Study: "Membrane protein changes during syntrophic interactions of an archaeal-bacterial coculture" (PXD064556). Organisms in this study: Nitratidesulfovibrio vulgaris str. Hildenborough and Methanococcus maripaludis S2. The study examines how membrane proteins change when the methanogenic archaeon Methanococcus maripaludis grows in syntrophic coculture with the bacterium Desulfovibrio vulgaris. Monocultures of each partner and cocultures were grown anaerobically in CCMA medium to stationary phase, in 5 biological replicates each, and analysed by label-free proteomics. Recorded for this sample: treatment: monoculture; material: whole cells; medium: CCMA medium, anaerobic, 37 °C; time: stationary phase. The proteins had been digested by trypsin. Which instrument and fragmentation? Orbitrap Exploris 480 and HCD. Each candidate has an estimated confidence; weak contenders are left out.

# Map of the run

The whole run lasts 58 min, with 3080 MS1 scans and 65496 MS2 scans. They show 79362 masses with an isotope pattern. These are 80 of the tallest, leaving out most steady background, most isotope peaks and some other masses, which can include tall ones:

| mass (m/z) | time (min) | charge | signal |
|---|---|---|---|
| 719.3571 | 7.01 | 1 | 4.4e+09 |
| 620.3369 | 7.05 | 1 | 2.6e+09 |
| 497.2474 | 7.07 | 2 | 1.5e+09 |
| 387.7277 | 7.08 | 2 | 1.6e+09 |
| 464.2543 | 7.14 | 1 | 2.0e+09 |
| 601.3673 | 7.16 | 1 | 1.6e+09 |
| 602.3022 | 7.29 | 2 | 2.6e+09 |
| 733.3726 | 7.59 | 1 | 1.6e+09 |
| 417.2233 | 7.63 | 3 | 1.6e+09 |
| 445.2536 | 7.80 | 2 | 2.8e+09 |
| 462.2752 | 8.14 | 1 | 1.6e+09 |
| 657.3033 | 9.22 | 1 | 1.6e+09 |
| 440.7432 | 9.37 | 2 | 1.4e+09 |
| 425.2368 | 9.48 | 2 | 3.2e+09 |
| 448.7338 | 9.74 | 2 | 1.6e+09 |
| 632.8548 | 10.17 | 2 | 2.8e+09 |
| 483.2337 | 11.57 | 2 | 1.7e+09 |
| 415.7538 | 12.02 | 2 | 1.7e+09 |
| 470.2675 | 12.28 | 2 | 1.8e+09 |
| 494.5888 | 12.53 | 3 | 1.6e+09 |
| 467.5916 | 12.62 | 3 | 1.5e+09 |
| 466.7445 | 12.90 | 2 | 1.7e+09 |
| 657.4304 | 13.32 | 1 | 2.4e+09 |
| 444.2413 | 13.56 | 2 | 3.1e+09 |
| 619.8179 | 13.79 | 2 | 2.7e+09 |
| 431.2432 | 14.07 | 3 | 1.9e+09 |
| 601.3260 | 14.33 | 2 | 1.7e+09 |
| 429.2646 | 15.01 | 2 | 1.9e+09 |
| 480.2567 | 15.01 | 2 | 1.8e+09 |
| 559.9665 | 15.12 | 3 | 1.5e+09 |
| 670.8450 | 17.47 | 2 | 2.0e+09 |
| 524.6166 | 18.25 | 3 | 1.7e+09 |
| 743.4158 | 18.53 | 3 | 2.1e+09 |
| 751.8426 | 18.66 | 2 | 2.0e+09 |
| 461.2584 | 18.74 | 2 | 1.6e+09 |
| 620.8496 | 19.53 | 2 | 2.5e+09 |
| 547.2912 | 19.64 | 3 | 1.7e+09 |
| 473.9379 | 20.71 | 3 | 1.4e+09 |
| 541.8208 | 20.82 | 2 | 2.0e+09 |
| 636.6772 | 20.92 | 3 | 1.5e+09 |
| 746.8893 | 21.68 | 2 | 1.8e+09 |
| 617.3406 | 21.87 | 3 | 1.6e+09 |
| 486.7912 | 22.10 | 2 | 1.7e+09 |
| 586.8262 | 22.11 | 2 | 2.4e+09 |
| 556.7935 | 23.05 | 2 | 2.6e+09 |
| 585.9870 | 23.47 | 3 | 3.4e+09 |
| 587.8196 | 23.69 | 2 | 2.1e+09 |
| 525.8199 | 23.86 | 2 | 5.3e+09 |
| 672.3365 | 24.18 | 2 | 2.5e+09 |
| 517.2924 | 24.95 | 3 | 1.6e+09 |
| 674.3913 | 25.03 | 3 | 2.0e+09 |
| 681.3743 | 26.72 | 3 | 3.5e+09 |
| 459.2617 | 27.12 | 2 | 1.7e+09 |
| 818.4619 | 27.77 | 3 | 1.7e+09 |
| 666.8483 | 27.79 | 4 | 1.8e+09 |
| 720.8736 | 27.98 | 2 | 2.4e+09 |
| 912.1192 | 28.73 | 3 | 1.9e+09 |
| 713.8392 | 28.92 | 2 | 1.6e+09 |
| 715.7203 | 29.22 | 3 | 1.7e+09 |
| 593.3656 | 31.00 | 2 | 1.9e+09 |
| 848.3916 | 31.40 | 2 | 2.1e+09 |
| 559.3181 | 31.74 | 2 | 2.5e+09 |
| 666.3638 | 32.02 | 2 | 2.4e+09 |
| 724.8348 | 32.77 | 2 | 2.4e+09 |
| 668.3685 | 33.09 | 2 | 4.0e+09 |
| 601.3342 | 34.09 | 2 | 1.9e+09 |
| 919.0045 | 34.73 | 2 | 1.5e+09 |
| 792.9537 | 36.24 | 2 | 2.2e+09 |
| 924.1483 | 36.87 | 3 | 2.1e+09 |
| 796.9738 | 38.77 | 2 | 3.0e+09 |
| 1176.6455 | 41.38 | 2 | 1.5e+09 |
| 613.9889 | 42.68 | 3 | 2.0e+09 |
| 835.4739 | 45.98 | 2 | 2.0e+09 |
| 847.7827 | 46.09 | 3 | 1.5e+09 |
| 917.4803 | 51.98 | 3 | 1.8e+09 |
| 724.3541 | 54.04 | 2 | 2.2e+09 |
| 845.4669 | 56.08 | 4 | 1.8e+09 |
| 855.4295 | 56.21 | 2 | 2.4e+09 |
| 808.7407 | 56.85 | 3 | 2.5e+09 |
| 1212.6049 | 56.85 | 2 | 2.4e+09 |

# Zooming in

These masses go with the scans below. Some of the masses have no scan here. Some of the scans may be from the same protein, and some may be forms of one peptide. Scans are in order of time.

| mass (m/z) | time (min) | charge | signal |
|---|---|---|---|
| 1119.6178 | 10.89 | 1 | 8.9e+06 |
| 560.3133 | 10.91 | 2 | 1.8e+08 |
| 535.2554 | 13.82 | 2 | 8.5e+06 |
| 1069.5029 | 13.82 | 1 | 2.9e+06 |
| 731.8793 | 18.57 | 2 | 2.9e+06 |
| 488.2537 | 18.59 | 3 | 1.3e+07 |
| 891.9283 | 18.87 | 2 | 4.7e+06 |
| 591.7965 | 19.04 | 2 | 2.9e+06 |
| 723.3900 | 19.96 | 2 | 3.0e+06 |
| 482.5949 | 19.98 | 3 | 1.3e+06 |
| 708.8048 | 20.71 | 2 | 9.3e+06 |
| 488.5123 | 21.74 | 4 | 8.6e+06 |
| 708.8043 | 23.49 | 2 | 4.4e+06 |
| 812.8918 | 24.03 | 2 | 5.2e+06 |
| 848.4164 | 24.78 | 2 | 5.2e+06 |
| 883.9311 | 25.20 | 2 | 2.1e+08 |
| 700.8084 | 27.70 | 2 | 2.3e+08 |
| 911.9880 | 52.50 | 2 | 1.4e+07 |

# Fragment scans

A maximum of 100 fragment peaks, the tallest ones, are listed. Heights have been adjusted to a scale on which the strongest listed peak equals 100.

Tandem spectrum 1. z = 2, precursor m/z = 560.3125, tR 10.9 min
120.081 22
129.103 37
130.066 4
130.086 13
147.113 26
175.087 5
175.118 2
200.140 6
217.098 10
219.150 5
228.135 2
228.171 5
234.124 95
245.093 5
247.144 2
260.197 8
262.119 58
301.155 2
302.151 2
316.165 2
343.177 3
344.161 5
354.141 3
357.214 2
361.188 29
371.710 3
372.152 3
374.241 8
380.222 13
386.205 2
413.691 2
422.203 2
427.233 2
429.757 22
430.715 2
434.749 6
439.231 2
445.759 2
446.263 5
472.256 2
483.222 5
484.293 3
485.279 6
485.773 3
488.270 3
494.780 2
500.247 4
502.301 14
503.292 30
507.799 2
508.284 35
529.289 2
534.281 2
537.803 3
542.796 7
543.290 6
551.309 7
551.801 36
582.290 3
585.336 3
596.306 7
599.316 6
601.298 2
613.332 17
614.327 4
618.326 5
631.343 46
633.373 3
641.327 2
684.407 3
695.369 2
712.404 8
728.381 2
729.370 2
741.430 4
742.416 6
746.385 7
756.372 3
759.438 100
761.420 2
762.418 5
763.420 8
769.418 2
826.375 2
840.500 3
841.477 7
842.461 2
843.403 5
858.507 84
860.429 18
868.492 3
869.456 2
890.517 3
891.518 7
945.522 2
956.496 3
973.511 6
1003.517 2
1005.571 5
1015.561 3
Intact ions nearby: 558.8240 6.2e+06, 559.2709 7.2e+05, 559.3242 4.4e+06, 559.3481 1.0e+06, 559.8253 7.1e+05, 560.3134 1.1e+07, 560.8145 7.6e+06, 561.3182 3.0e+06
Fragment annotation:
mz,ion
147.113,y(1) +K
260.197,y(2) +I
374.241,y(3) +N
502.301,y(4) +Q
631.343,y(5) +E
759.438,y(6) +K
380.222,y(6)++
858.507,y(7) +V
429.757,y(7)++
1005.571,y(8) +F
503.292,y(8)++
262.119,b(2) +NF
361.188,b(3) +V
618.326,b(5) +KE
746.385,b(6) +Q
860.429,b(7) +N
430.715,b(7)++
973.511,b(8) +I
129.103,y(1)-H2O
130.086,y(1)-NH3
357.214,y(3)-NH3
613.332,y(5)-H2O
741.430,y(6)-H2O
742.416,y(6)-NH3
371.710,y(6)-NH3++
840.500,y(7)-H2O
841.477,y(7)-NH3
494.780,y(8)-NH3++
245.093,b(2)-NH3
343.177,b(3)-H2O
344.161,b(3)-NH3
472.256,b(4)-NH3
601.298,b(5)-NH3
301.155,b(5)-NH3++
728.381,b(6)-H2O
843.403,b(7)-NH3
422.203,b(7)-NH3++
234.124,a(2)
945.522,a(8)
551.309,precursor-H2O++
551.801,precursor-NH3++
200.140,internal NI-CO
219.150,internal FV-CO
228.135,internal NI
228.171,internal VK
247.144,internal FV
354.141,internal EQN-H2O
372.152,internal EQN
386.205,internal KEQ
500.247,internal KEQN
120.081,F immonium
Putative peptide: NFVKEQNIK
Estimated confidence: confident
Protein: 3-isopropylmalate dehydratase large subunit (leuC, Q6LY44)

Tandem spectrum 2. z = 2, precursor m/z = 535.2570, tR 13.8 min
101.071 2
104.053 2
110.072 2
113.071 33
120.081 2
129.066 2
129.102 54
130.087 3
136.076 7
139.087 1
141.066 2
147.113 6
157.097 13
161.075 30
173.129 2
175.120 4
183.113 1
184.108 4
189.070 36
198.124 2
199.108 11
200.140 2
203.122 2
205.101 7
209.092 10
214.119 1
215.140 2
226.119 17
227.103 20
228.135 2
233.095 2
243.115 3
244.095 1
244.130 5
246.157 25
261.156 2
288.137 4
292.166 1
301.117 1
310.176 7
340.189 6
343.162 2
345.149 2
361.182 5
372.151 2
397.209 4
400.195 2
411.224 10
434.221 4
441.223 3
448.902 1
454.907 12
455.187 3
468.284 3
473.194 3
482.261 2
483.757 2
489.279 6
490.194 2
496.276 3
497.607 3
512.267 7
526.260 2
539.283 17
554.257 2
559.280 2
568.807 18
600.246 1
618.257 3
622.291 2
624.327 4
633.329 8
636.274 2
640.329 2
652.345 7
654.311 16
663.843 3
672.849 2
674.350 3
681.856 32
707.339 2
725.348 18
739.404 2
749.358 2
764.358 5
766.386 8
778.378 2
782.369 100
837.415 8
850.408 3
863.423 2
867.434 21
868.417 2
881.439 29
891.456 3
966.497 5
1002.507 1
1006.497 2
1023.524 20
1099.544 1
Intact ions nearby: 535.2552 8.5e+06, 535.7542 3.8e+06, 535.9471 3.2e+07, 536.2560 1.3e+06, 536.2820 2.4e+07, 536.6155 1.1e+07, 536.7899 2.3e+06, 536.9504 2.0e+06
Fragment annotation:
mz,ion
147.113,y(1) +K
310.176,y(2) +Y
411.224,y(3) +T
482.261,y(4) +A
539.283,y(5) +G
654.311,y(6) +D
725.348,y(7) +A
782.369,y(8) +G
881.439,y(9) +V
441.223,y(9)++
189.070,b(2) +GM
288.137,b(3) +V
129.102,y(1)-H2O
130.087,y(1)-NH3
292.166,y(2)-H2O
707.339,y(7)-H2O
764.358,y(8)-H2O
863.423,y(9)-H2O
161.075,a(2)
228.135,internal VGA
244.095,internal GAD
301.117,internal GADG
343.162,internal VGAD
104.053,M immonium
136.076,Y immonium
Putative peptide: GMVGADGATYK
Estimated confidence: confident
Protein: 3-isopropylmalate dehydratase large subunit (leuC, Q6LY44)

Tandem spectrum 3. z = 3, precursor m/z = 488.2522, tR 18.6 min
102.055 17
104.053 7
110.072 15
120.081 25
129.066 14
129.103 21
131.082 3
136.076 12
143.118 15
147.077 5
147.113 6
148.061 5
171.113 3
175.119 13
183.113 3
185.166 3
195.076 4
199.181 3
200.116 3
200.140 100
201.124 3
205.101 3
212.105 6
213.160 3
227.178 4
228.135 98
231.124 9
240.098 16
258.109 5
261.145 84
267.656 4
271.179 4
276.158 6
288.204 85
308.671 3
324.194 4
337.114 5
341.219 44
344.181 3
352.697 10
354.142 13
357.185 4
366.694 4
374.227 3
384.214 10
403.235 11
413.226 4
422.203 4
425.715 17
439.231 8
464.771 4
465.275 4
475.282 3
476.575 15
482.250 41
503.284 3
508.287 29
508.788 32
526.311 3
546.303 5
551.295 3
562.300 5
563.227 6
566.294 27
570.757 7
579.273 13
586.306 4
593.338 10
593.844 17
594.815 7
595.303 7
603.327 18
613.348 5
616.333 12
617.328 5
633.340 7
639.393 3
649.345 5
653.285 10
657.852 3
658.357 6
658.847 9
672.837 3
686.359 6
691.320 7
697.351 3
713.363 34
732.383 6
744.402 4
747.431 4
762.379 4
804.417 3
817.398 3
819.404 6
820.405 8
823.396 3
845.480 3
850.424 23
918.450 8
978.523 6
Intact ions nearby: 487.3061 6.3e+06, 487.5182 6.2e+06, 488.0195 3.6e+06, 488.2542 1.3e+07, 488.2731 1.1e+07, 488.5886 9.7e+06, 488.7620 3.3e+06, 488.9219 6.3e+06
Fragment annotation:
mz,ion
175.119,y(1) +R
288.204,y(2) +I
403.235,y(3) +D
566.294,y(4) +Y
713.363,y(5) +F
357.185,y(5)++
850.424,y(6) +H
425.715,y(6)++
978.523,y(7) +K
546.303,y(8)++ +I
603.327,y(9)++ +N
258.109,b(2) +EQ
271.179,y(2)-NH3
594.815,y(9)-NH3++
658.847,y(10)-NH3++
240.098,b(2)-H2O
354.142,b(3)-H2O
732.383,b(6)-H2O
366.694,b(6)-H2O++
579.273,b(9)-H2O++
102.055,a(1)
482.250,precursor-H2O+++
526.311,internal IKHF
563.227,internal HFYD
110.072,H immonium
120.081,F immonium
136.076,Y immonium
Putative peptide: EQNIKHFYDIR
Estimated confidence: confident
Protein: 3-isopropylmalate dehydratase large subunit (leuC, Q6LY44)
Likely co-fragmented peptide: LREYAEGISGREQLAVR [z=4] - b(4) 562.300, b(5) 633.340, b(6) 762.379, b(7) 819.404

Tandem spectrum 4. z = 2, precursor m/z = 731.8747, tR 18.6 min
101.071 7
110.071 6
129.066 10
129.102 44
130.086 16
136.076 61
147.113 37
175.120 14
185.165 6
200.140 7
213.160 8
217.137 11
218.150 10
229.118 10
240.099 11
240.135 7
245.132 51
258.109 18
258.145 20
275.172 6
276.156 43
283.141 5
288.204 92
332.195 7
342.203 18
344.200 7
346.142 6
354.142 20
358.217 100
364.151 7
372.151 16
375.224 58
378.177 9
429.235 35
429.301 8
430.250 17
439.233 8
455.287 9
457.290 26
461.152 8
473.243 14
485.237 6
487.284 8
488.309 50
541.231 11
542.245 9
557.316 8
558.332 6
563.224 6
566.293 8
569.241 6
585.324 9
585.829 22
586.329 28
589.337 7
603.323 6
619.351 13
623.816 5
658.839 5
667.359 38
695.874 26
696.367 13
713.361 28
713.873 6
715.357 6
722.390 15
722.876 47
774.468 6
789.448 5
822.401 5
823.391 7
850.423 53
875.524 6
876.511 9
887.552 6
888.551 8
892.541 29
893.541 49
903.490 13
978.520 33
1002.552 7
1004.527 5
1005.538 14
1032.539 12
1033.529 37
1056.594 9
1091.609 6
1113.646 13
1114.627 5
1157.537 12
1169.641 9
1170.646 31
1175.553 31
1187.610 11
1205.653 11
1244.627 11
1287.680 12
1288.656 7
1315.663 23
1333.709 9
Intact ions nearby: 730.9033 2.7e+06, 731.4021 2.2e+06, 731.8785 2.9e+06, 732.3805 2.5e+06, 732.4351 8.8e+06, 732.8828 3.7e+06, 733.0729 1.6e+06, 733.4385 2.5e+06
The same neutral mass as scan 3, in a different charge state and at about the same time. Shared peaks include scan 3's b(2), y(1), y(2), y(4), y(5), y(6), y(7) and y(9)++.
Fragment annotation:
mz,ion
175.120,y(1) +R
288.204,y(2) +I
566.293,y(4) +YD
713.361,y(5) +F
850.423,y(6) +H
978.520,y(7) +K
1091.609,y(8) +I
1205.653,y(9) +N
603.323,y(9)++
1333.709,y(10) +Q
667.359,y(10)++
258.109,b(2) +EQ
372.151,b(3) +N
485.237,b(4) +I
1175.553,b(9)
1288.656,b(10) +I
658.839,y(10)-NH3++
240.099,b(2)-H2O
354.142,b(3)-H2O
1157.537,b(9)-H2O
722.876,precursor-H2O++
563.224,internal HFYD
101.071,Q immonium
110.071,H immonium
136.076,Y immonium
Putative peptide: EQNIKHFYDIR
Estimated confidence: confident
Protein: 3-isopropylmalate dehydratase large subunit (leuC, Q6LY44)

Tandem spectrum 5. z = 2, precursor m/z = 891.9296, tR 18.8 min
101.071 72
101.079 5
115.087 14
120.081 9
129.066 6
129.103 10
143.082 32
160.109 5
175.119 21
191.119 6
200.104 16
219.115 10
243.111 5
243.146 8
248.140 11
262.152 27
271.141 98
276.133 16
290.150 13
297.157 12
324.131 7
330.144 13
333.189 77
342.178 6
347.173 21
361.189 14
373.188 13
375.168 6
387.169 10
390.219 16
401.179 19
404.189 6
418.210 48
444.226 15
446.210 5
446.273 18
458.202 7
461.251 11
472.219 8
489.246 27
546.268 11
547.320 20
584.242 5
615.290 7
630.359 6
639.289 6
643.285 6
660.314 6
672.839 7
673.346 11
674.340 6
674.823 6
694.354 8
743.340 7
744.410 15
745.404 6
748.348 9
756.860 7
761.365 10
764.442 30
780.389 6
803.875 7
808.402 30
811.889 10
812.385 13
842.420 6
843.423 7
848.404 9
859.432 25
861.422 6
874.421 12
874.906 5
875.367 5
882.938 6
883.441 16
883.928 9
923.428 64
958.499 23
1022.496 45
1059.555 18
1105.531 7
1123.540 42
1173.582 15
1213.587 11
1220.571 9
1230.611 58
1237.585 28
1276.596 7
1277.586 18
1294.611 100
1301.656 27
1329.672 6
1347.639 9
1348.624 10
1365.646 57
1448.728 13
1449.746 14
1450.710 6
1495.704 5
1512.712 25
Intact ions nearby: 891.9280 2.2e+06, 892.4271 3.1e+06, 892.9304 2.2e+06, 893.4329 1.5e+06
Fragment annotation:
mz,ion
175.119,y(1) +R
262.152,y(2) +S
333.189,y(3) +A
446.273,y(4) +I
547.320,y(5) +T
694.354,y(6) +M(ox)
808.402,y(7) +N
923.428,y(8) +D
1022.496,y(9) +V
1123.540,y(10) +T
1237.585,y(11) +N
1294.611,y(12) +G
1365.646,y(13) +A
1512.712,y(14) +F
756.860,y(14)++
143.082,b(2) +AA
271.141,b(3) +Q
418.210,b(4) +F
489.246,b(5) +A
546.268,b(6) +G
660.314,b(7) +N
761.365,b(8) +T
630.359,y(6)-CH4SO
859.432,y(8)-CH4SO
958.499,y(9)-CH4SO
1105.531,y(10)-H2O
1173.582,y(11)-CH4SO
1220.571,y(11)-NH3
1230.611,y(12)-CH4SO
1276.596,y(12)-H2O
1277.586,y(12)-NH3
639.289,y(12)-NH3++
1301.656,y(13)-CH4SO
1347.639,y(13)-H2O
1348.624,y(13)-NH3
748.348,y(14)-NH3++
811.889,y(15)-H2O++
812.385,y(15)-NH3++
401.179,b(4)-NH3
472.219,b(5)-NH3
643.285,b(7)-NH3
842.420,b(9)-H2O
115.087,a(2)
243.146,a(3)
461.251,a(5)
129.066,internal AG
191.119,internal FA-CO
200.104,internal AQ
219.115,internal FA
243.111,internal AGN
248.140,internal QF-CO
276.133,internal QF
347.173,internal AQF
101.071,Q immonium
120.081,F immonium
Putative peptide: AAQFAGNTVDNM(ox)TIASR
Estimated confidence: confident
Protein: 3-isopropylmalate dehydratase large subunit (leuC, Q6LY44)

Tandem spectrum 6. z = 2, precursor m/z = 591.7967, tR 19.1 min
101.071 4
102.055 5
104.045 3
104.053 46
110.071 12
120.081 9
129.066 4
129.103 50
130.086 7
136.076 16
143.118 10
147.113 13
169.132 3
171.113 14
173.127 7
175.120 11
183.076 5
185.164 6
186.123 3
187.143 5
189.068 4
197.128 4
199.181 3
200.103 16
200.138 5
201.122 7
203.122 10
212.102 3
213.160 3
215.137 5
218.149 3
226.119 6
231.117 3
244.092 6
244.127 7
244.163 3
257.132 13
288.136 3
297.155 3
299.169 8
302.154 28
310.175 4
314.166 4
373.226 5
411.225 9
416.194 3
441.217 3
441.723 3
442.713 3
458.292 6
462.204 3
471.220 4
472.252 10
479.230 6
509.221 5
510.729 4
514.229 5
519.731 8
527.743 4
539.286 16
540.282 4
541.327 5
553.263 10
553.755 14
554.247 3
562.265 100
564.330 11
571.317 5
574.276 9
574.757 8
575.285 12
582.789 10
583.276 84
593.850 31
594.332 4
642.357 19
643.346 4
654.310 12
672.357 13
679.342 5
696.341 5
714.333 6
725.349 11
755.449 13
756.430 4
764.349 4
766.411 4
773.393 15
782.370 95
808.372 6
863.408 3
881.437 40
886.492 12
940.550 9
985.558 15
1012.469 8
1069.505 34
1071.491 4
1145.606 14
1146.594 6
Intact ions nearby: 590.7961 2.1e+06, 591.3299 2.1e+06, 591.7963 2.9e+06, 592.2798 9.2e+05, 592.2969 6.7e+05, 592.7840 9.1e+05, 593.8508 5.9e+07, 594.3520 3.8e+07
Compared with scan 2, this peptide measures about 113.08 Da heavier. The peaks in common include that scan's y(1), y(2), y(3), y(5), y(6), y(7), y(8) and y(9). Moved by the same mass: scan 2's b(2) to 302.154 (b(3) here).
Fragment annotation:
mz,ion
147.113,y(1) +K
310.175,y(2) +Y
411.225,y(3) +T
539.286,y(5) +GA
654.310,y(6) +D
725.349,y(7) +A
782.370,y(8) +G
881.437,y(9) +V
1012.469,y(10) +M
1069.505,y(11) +G
171.113,b(2) +IG
302.154,b(3) +M
129.103,y(1)-H2O
130.086,y(1)-NH3
143.118,a(2)
582.789,precursor-H2O++
101.071,internal GA-CO
129.066,internal GA
189.068,internal GM
203.122,internal MV-CO
231.117,internal MV
244.092,internal GAD
288.136,internal GMV
104.053,M immonium
136.076,Y immonium
Putative peptide: IGMVGADGATYK
Estimated confidence: confident
Protein: 3-isopropylmalate dehydratase large subunit (leuC, Q6LY44)

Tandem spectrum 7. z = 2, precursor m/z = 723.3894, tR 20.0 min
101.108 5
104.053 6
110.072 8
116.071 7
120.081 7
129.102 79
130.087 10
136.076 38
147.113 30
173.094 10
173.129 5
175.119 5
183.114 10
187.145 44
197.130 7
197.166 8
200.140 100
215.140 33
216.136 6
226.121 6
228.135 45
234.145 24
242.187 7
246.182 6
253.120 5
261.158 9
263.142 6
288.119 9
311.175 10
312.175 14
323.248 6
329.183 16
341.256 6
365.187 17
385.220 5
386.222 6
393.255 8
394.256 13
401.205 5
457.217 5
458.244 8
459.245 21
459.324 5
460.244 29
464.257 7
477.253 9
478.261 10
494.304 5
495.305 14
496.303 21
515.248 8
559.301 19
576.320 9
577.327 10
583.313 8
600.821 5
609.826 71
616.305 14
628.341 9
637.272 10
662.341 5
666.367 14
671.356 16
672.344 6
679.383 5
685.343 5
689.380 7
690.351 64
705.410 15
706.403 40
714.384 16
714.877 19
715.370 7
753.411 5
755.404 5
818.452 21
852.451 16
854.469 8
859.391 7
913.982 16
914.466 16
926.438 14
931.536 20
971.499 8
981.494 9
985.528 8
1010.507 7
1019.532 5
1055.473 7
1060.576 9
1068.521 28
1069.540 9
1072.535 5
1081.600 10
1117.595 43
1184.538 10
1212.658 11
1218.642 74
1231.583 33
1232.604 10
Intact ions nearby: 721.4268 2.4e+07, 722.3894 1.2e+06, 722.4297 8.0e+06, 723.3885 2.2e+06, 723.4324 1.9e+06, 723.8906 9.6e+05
Fragment annotation:
mz,ion
147.113,y(1) +K
234.145,y(2) +S
365.187,y(3) +M
464.257,y(4) +V
690.351,y(6) +PE
818.452,y(7) +K
931.536,y(8) +L
1060.576,y(9) +E
1117.595,y(10) +G
559.301,y(10)++
1218.642,y(11) +T
609.826,y(11)++
666.367,y(12)++ +I
228.135,b(2) +NI
329.183,b(3) +T
515.248,b(5) +GE
1081.600,b(10)
129.102,y(1)-H2O
130.087,y(1)-NH3
216.136,y(2)-H2O
672.344,y(6)-H2O
600.821,y(11)-H2O++
311.175,b(3)-H2O
200.140,a(2)
714.384,precursor-H2O++
714.877,precursor-NH3++
187.145,internal IT-CO
197.130,internal IT-H2O
215.140,internal IT
242.187,internal LK
288.119,internal TGE
401.205,internal ITGE
101.108,K immonium
104.053,M immonium
Putative peptide: NITGELKPEVMSK
Estimated confidence: confident
Protein: 3-isopropylmalate dehydratase large subunit (leuC, Q6LY44)

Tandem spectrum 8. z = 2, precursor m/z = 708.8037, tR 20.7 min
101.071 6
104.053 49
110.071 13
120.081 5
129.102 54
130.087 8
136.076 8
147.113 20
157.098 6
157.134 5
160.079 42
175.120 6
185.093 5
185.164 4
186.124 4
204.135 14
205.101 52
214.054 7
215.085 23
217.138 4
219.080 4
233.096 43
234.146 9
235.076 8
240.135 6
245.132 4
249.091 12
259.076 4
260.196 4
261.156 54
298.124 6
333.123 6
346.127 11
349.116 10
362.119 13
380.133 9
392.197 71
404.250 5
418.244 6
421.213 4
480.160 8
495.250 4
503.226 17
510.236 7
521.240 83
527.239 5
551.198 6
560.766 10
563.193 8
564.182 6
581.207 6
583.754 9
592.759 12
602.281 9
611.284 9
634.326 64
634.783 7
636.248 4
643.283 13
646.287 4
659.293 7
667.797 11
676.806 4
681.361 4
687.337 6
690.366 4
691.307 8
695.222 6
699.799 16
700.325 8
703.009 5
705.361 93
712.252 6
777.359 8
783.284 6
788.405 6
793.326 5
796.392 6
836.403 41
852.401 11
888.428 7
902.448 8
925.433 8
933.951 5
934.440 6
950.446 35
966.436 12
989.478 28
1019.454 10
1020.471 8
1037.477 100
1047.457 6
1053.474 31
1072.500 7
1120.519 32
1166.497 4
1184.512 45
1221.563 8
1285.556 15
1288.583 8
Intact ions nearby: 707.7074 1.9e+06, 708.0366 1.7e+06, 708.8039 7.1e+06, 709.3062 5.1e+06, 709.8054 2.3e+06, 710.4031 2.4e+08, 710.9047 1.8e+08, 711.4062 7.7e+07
Fragment annotation:
mz,ion
147.113,y(1) +K
204.135,y(2) +G
261.156,y(3) +G
392.197,y(4) +M
521.240,y(5) +E
634.326,y(6) +I
705.361,y(7) +A
836.403,y(8) +M
950.446,y(9) +N
1037.477,y(10) +S
1184.512,y(11) +M(ox)
592.759,y(11)++
1285.556,y(12) +T
643.283,y(12)++
233.096,b(2) +MT
380.133,b(3) +M(ox)
581.207,b(5) +SN
712.252,b(6) +M
783.284,b(7) +A
129.102,y(1)-H2O
130.087,y(1)-NH3
186.124,y(2)-H2O
503.226,y(5)-H2O
510.236,y(10)-H2O++
1120.519,y(11)-CH4SO
1166.497,y(11)-H2O
583.754,y(11)-H2O++
1221.563,y(12)-CH4SO
611.284,y(12)-CH4SO++
215.085,b(2)-H2O
362.119,b(3)-H2O
563.193,b(5)-H2O
564.182,b(5)-NH3
695.222,b(6)-NH3
205.101,a(2)
676.806,precursor-CH4SO++
699.799,precursor-H2O++
235.076,internal M(ox)S
249.091,internal TM(ox)
333.123,internal SNM
349.116,internal M(ox)SN
480.160,internal M(ox)SNM
104.053,M immonium
Putative peptide: MTM(ox)SNMAIEMGGK
Estimated confidence: confident
Protein: 3-isopropylmalate dehydratase large subunit (leuC, Q6LY44)

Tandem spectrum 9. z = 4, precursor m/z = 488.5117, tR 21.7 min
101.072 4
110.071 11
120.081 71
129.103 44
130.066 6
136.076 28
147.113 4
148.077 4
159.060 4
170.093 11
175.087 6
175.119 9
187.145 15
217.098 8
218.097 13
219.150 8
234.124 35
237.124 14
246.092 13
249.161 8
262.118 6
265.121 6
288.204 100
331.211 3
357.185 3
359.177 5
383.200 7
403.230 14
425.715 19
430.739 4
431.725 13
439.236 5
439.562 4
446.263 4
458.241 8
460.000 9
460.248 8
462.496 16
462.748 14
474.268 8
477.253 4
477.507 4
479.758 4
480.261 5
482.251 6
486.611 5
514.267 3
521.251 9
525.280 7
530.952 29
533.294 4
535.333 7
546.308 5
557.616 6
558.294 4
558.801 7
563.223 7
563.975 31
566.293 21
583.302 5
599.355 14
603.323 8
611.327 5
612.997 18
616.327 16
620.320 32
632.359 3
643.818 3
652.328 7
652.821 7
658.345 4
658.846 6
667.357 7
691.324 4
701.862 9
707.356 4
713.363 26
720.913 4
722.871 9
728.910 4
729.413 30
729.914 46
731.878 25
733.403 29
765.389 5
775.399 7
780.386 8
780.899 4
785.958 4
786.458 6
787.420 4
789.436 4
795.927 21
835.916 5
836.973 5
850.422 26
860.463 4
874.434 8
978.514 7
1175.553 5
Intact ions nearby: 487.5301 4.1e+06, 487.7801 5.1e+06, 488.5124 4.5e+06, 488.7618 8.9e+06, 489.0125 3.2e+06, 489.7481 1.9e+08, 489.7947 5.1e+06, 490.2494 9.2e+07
Compared with scan 4, the neutral mass is about 488.28 Da heavier. Recurring here: scan 4's y(1), y(2), y(4), y(5), y(6), y(7), y(9)++ and y(10)++.
Fragment annotation:
mz,ion
175.119,y(1) +R
288.204,y(2) +I
403.230,y(3) +D
566.293,y(4) +Y
713.363,y(5) +F
357.185,y(5)++
850.422,y(6) +H
425.715,y(6)++
978.514,y(7) +K
546.308,y(8)++ +I
603.323,y(9)++ +N
667.357,y(10)++ +Q
731.878,y(11)++ +E
795.927,y(12)++ +K
530.952,y(12)+++
563.975,y(13)+++ +V
612.997,y(14)+++ +F
460.000,y(14)++++
262.118,b(2) +NF
658.345,y(10)-H2O++
658.846,y(10)-NH3++
722.871,y(11)-H2O++
787.420,y(12)-NH3++
611.327,b(10)-NH3++
234.124,a(2)
563.223,internal HFYD
101.072,Q immonium
110.071,H immonium
120.081,F immonium
136.076,Y immonium
460.248,y(14)++++ 13C
Putative peptide: NFVKEQNIKHFYDIR
Estimated confidence: confident
Protein: 3-isopropylmalate dehydratase large subunit (leuC, Q6LY44)

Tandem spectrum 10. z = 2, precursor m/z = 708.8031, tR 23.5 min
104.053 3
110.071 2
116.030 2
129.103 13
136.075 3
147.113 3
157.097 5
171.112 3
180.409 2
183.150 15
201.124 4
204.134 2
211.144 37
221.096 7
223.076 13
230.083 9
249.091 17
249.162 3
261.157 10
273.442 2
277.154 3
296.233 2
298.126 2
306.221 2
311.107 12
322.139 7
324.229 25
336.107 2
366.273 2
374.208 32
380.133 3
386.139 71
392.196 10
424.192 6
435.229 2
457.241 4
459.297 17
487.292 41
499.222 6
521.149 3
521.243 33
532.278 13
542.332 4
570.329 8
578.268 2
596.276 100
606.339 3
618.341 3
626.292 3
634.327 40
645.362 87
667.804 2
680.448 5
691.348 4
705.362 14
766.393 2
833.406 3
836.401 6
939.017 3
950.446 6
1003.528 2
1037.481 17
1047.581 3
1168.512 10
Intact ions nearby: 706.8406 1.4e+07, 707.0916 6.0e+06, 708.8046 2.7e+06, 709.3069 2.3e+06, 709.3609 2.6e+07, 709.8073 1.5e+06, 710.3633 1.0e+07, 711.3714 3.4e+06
Same precursor as scan 8, but 3 min later. A modification may sit on another residue here, which would move the fragments between the two sites. Shared peaks include scan 8's y(3), y(4), y(5), y(6), y(7), y(8), y(9) and y(10).
Fragment annotation:
mz,ion
147.113,y(1) +K
204.134,y(2) +G
261.157,y(3) +G
392.196,y(4) +M
521.243,y(5) +E
634.327,y(6) +I
705.362,y(7) +A
836.401,y(8) +M
950.446,y(9) +N
1037.481,y(10) +S
1168.512,y(11) +M
249.091,b(2) +M(ox)T
380.133,b(3) +M
129.103,y(1)-H2O
626.292,y(12)-H2O++
221.096,a(2)
104.053,M immonium
Putative peptide: M(ox)TMSNMAIEMGGK
Estimated confidence: confident
Protein: 3-isopropylmalate dehydratase large subunit (leuC, Q6LY44)

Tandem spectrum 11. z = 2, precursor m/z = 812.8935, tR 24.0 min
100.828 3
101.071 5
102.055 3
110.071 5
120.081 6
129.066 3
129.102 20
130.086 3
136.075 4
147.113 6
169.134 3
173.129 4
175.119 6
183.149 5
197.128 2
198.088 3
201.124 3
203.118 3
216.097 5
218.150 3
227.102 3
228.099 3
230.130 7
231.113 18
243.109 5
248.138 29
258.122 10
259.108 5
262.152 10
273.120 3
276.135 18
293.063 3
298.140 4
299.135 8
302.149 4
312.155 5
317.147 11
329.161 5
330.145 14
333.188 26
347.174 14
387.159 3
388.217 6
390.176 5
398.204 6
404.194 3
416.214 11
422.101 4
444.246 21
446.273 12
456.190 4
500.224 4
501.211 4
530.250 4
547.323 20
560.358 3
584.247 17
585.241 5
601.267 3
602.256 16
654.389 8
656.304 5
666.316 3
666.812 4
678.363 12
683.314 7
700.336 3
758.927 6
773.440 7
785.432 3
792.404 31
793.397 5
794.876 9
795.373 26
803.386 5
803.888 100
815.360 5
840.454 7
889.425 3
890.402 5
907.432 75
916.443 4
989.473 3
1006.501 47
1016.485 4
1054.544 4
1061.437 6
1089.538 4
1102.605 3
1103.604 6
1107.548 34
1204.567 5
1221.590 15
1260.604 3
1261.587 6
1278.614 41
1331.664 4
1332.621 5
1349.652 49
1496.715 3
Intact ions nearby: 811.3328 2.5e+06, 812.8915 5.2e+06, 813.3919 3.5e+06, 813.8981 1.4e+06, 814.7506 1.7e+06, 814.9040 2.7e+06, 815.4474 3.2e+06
Against scan 5, the neutral mass is about 158.07 Da lighter. The peaks in common include that scan's y(1), y(2), y(3), y(4) and y(5).
Fragment annotation:
mz,ion
175.119,y(1) +R
262.152,y(2) +S
333.188,y(3) +A
446.273,y(4) +I
547.323,y(5) +T
678.363,y(6) +M
792.404,y(7) +N
907.432,y(8) +D
1006.501,y(9) +V
1107.548,y(10) +T
1221.590,y(11) +N
1278.614,y(12) +G
1349.652,y(13) +A
1496.715,y(14) +F
276.135,b(2) +QF
347.174,b(3) +A
404.194,b(4) +G
889.425,y(8)-H2O
890.402,y(8)-NH3
989.473,y(9)-NH3
1089.538,y(10)-H2O
1204.567,y(11)-NH3
1260.604,y(12)-H2O
1261.587,y(12)-NH3
1332.621,y(13)-NH3
666.812,y(13)-NH3++
258.122,b(2)-H2O
259.108,b(2)-NH3
329.161,b(3)-H2O
330.145,b(3)-NH3
500.224,b(5)-H2O
501.211,b(5)-NH3
602.256,b(6)-NH3
1061.437,b(10)-NH3
101.071,a(1)
248.138,a(2)
803.888,precursor-H2O++
129.066,internal AG
173.129,internal TV-CO
198.088,internal NT-H2O
201.124,internal TV
216.097,internal NT
243.109,internal AGN
273.120,internal GNT
390.176,internal FAGN
120.081,F immonium
Putative peptide: QFAGNTVDNMTIASR
Estimated confidence: confident
Protein: 3-isopropylmalate dehydratase large subunit (leuC, Q6LY44)

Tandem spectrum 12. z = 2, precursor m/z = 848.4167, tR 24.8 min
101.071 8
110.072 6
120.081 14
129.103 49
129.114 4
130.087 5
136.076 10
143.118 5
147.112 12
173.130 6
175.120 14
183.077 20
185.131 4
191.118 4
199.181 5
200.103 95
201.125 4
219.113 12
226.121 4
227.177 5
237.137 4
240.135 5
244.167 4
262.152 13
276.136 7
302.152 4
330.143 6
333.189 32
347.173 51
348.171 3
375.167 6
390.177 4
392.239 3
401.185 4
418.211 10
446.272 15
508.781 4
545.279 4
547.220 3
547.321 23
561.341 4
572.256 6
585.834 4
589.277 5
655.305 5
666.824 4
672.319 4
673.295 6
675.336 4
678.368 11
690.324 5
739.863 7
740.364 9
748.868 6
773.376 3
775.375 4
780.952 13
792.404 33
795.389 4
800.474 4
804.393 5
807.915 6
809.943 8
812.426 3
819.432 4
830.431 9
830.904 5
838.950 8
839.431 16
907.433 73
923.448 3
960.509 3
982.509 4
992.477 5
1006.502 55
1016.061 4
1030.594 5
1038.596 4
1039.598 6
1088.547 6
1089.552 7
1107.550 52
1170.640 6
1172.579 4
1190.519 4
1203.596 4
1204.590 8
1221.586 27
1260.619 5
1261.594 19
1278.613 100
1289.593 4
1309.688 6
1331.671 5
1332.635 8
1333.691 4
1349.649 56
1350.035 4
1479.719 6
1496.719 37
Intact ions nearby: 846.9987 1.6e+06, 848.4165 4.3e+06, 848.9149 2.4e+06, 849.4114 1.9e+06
Compared with scan 11, this peptide measures about 71.05 Da heavier. Recurring here: scan 11's y(7), y(8), y(9), y(10), y(11), y(12), y(13) and y(14). Moved by the same mass: that scan's b(2) to 347.173 (b(3) here), b(3) to 418.211 (b(4) here).
Fragment annotation:
mz,ion
175.120,y(1) +R
262.152,y(2) +S
333.189,y(3) +A
446.272,y(4) +I
547.321,y(5) +T
678.368,y(6) +M
792.404,y(7) +N
907.433,y(8) +D
1006.502,y(9) +V
1107.550,y(10) +T
1221.586,y(11) +N
1278.613,y(12) +G
1349.649,y(13) +A
675.336,y(13)++
1496.719,y(14) +F
748.868,y(14)++
200.103,b(2) +AQ
347.173,b(3) +F
418.211,b(4) +A
589.277,b(6) +GN
690.324,b(7) +T
775.375,y(7)-NH3
545.279,y(10)-H2O++
1261.594,y(12)-NH3
1332.635,y(13)-NH3
666.824,y(13)-NH3++
739.863,y(14)-H2O++
183.077,b(2)-NH3
330.143,b(3)-NH3
401.185,b(4)-NH3
672.319,b(7)-H2O
673.295,b(7)-NH3
173.130,internal TV-CO
185.131,internal IA
191.118,internal FA-CO
201.125,internal TV
219.113,internal FA
276.136,internal QF
390.177,internal FAGN
101.071,Q immonium
120.081,F immonium
129.114,R immonium
740.364,y(14)-H2O++ 13C
Putative peptide: AQFAGNTVDNMTIASR
Estimated confidence: confident
Protein: 3-isopropylmalate dehydratase large subunit (leuC, Q6LY44)

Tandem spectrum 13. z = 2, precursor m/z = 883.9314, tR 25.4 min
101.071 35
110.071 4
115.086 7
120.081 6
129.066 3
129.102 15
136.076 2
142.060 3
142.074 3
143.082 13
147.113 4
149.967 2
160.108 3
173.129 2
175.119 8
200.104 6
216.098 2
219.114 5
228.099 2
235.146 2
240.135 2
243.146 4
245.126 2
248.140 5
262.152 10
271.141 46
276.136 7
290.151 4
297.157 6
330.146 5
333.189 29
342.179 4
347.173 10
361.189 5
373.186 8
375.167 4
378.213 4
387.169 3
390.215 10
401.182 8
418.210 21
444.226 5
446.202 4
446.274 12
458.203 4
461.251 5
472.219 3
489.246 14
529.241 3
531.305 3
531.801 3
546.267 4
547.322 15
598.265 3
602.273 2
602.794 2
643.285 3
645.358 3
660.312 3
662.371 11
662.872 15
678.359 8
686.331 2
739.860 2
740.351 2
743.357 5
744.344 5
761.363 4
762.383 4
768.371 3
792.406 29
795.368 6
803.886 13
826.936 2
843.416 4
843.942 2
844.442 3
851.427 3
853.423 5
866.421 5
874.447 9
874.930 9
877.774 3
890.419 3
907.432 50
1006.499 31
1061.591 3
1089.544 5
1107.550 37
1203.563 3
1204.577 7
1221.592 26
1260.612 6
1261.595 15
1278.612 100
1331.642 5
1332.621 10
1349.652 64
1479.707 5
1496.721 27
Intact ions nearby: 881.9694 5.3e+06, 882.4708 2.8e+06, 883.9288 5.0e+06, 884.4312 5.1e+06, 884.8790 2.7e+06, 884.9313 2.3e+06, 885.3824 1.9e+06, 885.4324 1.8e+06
Against scan 5, the neutral mass is about 16.00 Da lighter. Recurring here: that scan's b(6), b(7), b(8), y(1), y(2), y(3), y(4) and y(5). Shifted by that mass: scan 5's y(6) to 678.359, y(7) to 792.406, y(8) to 907.432, y(9) to 1006.499, y(10) to 1107.550.
Fragment annotation:
mz,ion
175.119,y(1) +R
262.152,y(2) +S
333.189,y(3) +A
446.274,y(4) +I
547.322,y(5) +T
678.359,y(6) +M
792.406,y(7) +N
907.432,y(8) +D
1006.499,y(9) +V
1107.550,y(10) +T
1221.592,y(11) +N
1278.612,y(12) +G
1349.652,y(13) +A
1496.721,y(14) +F
143.082,b(2) +AA
271.141,b(3) +Q
418.210,b(4) +F
489.246,b(5) +A
546.267,b(6) +G
660.312,b(7) +N
761.363,b(8) +T
245.126,y(2)-NH3
1089.544,y(10)-H2O
1260.612,y(12)-H2O
1261.595,y(12)-NH3
1331.642,y(13)-H2O
1332.621,y(13)-NH3
739.860,y(14)-H2O++
740.351,y(14)-NH3++
803.886,y(15)-H2O++
401.182,b(4)-NH3
472.219,b(5)-NH3
529.241,b(6)-NH3
643.285,b(7)-NH3
115.086,a(2)
243.146,a(3)
390.215,a(4)
461.251,a(5)
874.930,precursor-H2O++
129.066,internal AG
200.104,internal AQ
216.098,internal NT
219.114,internal FA
248.140,internal QF-CO
276.136,internal QF
347.173,internal AQF
101.071,Q immonium
120.081,F immonium
Putative peptide: AAQFAGNTVDNMTIASR
Estimated confidence: confident
Protein: 3-isopropylmalate dehydratase large subunit (leuC, Q6LY44)

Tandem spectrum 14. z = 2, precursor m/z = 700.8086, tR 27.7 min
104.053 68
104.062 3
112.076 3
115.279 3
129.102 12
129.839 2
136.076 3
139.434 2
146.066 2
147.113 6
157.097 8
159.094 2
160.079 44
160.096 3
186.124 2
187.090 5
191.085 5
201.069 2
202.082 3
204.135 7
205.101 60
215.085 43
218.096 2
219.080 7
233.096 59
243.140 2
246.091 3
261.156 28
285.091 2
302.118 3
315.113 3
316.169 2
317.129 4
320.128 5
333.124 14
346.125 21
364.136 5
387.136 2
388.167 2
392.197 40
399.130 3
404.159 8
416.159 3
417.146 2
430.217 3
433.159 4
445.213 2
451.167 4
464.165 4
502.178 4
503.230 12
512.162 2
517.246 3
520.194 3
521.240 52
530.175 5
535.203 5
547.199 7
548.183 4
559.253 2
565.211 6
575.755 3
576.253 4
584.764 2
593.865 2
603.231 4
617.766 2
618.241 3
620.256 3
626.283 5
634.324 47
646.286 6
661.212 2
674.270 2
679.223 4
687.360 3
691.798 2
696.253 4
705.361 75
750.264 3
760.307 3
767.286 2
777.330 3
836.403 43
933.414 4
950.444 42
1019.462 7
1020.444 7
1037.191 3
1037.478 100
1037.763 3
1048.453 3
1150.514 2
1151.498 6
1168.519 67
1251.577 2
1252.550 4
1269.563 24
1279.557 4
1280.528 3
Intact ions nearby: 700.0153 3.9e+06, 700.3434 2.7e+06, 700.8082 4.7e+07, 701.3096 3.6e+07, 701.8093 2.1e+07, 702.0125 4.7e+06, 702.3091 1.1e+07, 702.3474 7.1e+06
Compared with scan 10, this peptide measures about 15.99 Da lighter. Shared peaks include that scan's y(4), y(5), y(6), y(7), y(8), y(9), y(10) and y(11). Moved by the same mass: scan 10's b(2) to 233.096, b(3) to 364.136.
Fragment annotation:
mz,ion
147.113,y(1) +K
204.135,y(2) +G
261.156,y(3) +G
392.197,y(4) +M
521.240,y(5) +E
634.324,y(6) +I
705.361,y(7) +A
836.403,y(8) +M
950.444,y(9) +N
1037.478,y(10) +S
1168.519,y(11) +M
584.764,y(11)++
1269.563,y(12) +T
233.096,b(2) +MT
364.136,b(3) +M
451.167,b(4) +S
565.211,b(5) +N
696.253,b(6) +M
767.286,b(7) +A
129.102,y(1)-H2O
186.124,y(2)-H2O
503.230,y(5)-H2O
933.414,y(9)-NH3
1019.462,y(10)-H2O
1020.444,y(10)-NH3
1150.514,y(11)-H2O
1151.498,y(11)-NH3
575.755,y(11)-H2O++
576.253,y(11)-NH3++
1252.550,y(12)-NH3
626.283,y(12)-H2O++
215.085,b(2)-H2O
346.125,b(3)-H2O
433.159,b(4)-H2O
547.199,b(5)-H2O
548.183,b(5)-NH3
679.223,b(6)-NH3
750.264,b(7)-NH3
205.101,a(2)
691.798,precursor-H2O++
191.085,internal MS-CO
201.069,internal MS-H2O
202.082,internal SN
218.096,internal NM-CO
219.080,internal MS
246.091,internal NM
302.118,internal TMS-H2O
315.113,internal MSN-H2O
316.169,internal MAI
317.129,internal NMA
320.128,internal TMS
333.124,internal MSN
404.159,internal SNMA
445.213,internal MAIE
464.165,internal MSNM
104.053,M immonium
Putative peptide: MTMSNMAIEMGGK
Estimated confidence: confident
Protein: 3-isopropylmalate dehydratase large subunit (leuC, Q6LY44)

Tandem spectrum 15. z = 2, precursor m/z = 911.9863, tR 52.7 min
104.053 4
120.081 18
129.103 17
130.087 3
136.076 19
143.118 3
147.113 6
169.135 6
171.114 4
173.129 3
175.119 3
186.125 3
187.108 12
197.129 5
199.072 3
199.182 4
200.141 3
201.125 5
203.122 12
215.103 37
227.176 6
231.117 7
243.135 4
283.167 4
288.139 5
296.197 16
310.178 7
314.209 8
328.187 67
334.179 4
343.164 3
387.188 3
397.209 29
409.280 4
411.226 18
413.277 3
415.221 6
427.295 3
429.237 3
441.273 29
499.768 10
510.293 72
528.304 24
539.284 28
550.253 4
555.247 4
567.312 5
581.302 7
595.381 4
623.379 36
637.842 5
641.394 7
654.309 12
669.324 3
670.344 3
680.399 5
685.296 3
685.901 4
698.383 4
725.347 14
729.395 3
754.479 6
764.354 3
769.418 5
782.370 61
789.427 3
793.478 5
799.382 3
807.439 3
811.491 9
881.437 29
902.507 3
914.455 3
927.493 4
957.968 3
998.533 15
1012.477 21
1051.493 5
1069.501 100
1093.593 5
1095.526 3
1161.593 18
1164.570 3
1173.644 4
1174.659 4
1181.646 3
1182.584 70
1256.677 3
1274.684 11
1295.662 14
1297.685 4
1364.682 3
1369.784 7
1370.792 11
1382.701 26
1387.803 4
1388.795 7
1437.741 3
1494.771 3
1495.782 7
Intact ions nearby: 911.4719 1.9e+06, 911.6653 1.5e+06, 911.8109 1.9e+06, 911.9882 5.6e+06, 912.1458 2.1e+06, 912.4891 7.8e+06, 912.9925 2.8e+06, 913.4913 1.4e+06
Compared with scan 6, this peptide measures about 640.38 Da heavier. Recurring here: that scan's y(3), y(5), y(6), y(7), y(8), y(9), y(10) and y(11). Shifted by that mass: that scan's b(2) to 811.491 (b(8) here).
Fragment annotation:
mz,ion
147.113,y(1) +K
310.178,y(2) +Y
411.226,y(3) +T
539.284,y(5) +GA
654.309,y(6) +D
725.347,y(7) +A
782.370,y(8) +G
881.437,y(9) +V
1012.477,y(10) +M
1069.501,y(11) +G
1182.584,y(12) +I
1295.662,y(13) +I
1382.701,y(14) +S
1495.782,y(15) +L
215.103,b(2) +DV
328.187,b(3) +I
441.273,b(4) +L
528.304,b(5) +S
641.394,b(6) +I
754.479,b(7) +I
811.491,b(8) +G
129.103,y(1)-H2O
130.087,y(1)-NH3
764.354,y(8)-H2O
1051.493,y(11)-H2O
1164.570,y(12)-H2O
1364.682,y(14)-H2O
510.293,b(5)-H2O
623.379,b(6)-H2O
793.478,b(8)-H2O
187.108,a(2)
413.277,a(4)
143.118,internal IG-CO
171.114,internal IG
173.129,internal LS-CO
199.182,internal IL-CO
201.125,internal LS
203.122,internal MV-CO
227.176,internal IL
231.117,internal MV
288.139,internal GMV
296.197,internal ILS-H2O
314.209,internal ILS
343.164,internal VGAD
427.295,internal ILSI
104.053,M immonium
136.076,Y immonium
Putative peptide: DVILSIIGMVGADGATYK
Estimated confidence: confident
Protein: 3-isopropylmalate dehydratase large subunit (leuC, Q6LY44)

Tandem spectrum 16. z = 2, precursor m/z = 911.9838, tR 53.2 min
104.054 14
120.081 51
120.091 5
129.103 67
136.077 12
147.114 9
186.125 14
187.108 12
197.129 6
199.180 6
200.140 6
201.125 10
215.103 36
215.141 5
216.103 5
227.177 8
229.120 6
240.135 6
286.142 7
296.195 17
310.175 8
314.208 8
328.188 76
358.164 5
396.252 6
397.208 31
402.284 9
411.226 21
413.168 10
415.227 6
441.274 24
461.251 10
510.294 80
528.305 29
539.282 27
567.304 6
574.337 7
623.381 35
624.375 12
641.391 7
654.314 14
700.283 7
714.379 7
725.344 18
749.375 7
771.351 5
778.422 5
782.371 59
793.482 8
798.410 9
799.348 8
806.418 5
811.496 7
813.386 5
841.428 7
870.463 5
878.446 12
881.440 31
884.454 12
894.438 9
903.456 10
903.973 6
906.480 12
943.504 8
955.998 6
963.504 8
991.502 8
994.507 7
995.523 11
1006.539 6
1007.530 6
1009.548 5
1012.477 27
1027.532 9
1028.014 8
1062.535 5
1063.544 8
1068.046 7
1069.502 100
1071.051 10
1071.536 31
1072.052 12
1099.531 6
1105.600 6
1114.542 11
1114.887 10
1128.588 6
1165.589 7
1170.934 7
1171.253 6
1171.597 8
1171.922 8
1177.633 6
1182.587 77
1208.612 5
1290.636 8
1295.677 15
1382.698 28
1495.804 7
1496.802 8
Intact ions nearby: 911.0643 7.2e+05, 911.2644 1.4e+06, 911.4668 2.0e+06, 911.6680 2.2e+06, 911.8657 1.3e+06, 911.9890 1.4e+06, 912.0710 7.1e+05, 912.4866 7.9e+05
The same precursor as scan 15. The peaks in common include that scan's y(8), y(9), y(10), y(11), y(12), y(13), y(14) and y(15).
Fragment annotation:
mz,ion
147.114,y(1) +K
310.175,y(2) +Y
411.226,y(3) +T
539.282,y(5) +GA
654.314,y(6) +D
725.344,y(7) +A
782.371,y(8) +G
881.440,y(9) +V
1012.477,y(10) +M
1069.502,y(11) +G
1182.587,y(12) +I
1295.677,y(13) +I
1382.698,y(14) +S
1495.804,y(15) +L
215.103,b(2) +DV
328.188,b(3) +I
441.274,b(4) +L
528.305,b(5) +S
641.391,b(6) +I
811.496,b(8) +IG
129.103,y(1)-H2O
510.294,b(5)-H2O
623.381,b(6)-H2O
793.482,b(8)-H2O
187.108,a(2)
199.180,internal IL-CO
201.125,internal LS
227.177,internal IL
314.208,internal ILS
104.054,M immonium
136.077,Y immonium
1496.802,y(15) 13C
Putative peptide: DVILSIIGMVGADGATYK
Estimated confidence: confident
Protein: 3-isopropylmalate dehydratase large subunit (leuC, Q6LY44)

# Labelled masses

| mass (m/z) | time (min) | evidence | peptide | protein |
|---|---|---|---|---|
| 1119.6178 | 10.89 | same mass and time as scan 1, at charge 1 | NFVKEQNIK | leuC |
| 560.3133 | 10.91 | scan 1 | NFVKEQNIK | leuC |
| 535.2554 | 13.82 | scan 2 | GMVGADGATYK | leuC |
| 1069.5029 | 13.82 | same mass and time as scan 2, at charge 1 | GMVGADGATYK | leuC |
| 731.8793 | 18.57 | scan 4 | EQNIKHFYDIR | leuC |
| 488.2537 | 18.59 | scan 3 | EQNIKHFYDIR | leuC |
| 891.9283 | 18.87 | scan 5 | AAQFAGNTVDNM(ox)TIASR | leuC |
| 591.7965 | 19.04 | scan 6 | IGMVGADGATYK | leuC |
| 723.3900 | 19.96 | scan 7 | NITGELKPEVMSK | leuC |
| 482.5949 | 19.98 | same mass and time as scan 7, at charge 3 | NITGELKPEVMSK | leuC |
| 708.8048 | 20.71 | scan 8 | MTM(ox)SNMAIEMGGK | leuC |
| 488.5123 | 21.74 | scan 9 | NFVKEQNIKHFYDIR | leuC |
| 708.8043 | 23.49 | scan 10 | M(ox)TMSNMAIEMGGK | leuC |
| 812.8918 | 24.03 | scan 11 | QFAGNTVDNMTIASR | leuC |
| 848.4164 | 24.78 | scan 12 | AQFAGNTVDNMTIASR | leuC |
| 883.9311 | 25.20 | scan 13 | AAQFAGNTVDNMTIASR | leuC |
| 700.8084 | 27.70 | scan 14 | MTMSNMAIEMGGK | leuC |
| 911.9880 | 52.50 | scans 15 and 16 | DVILSIIGMVGADGATYK | leuC |

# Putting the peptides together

- Scans 1, 2, 3, 4, 5, 6, 7, 8, 9, 10, 11, 12, 13, 14, 15 and 16: 11 peptides of 3-isopropylmalate dehydratase large subunit (leuC, Q6LY44). These scans cover residues 84-98 and 163-223 of its 424 residues.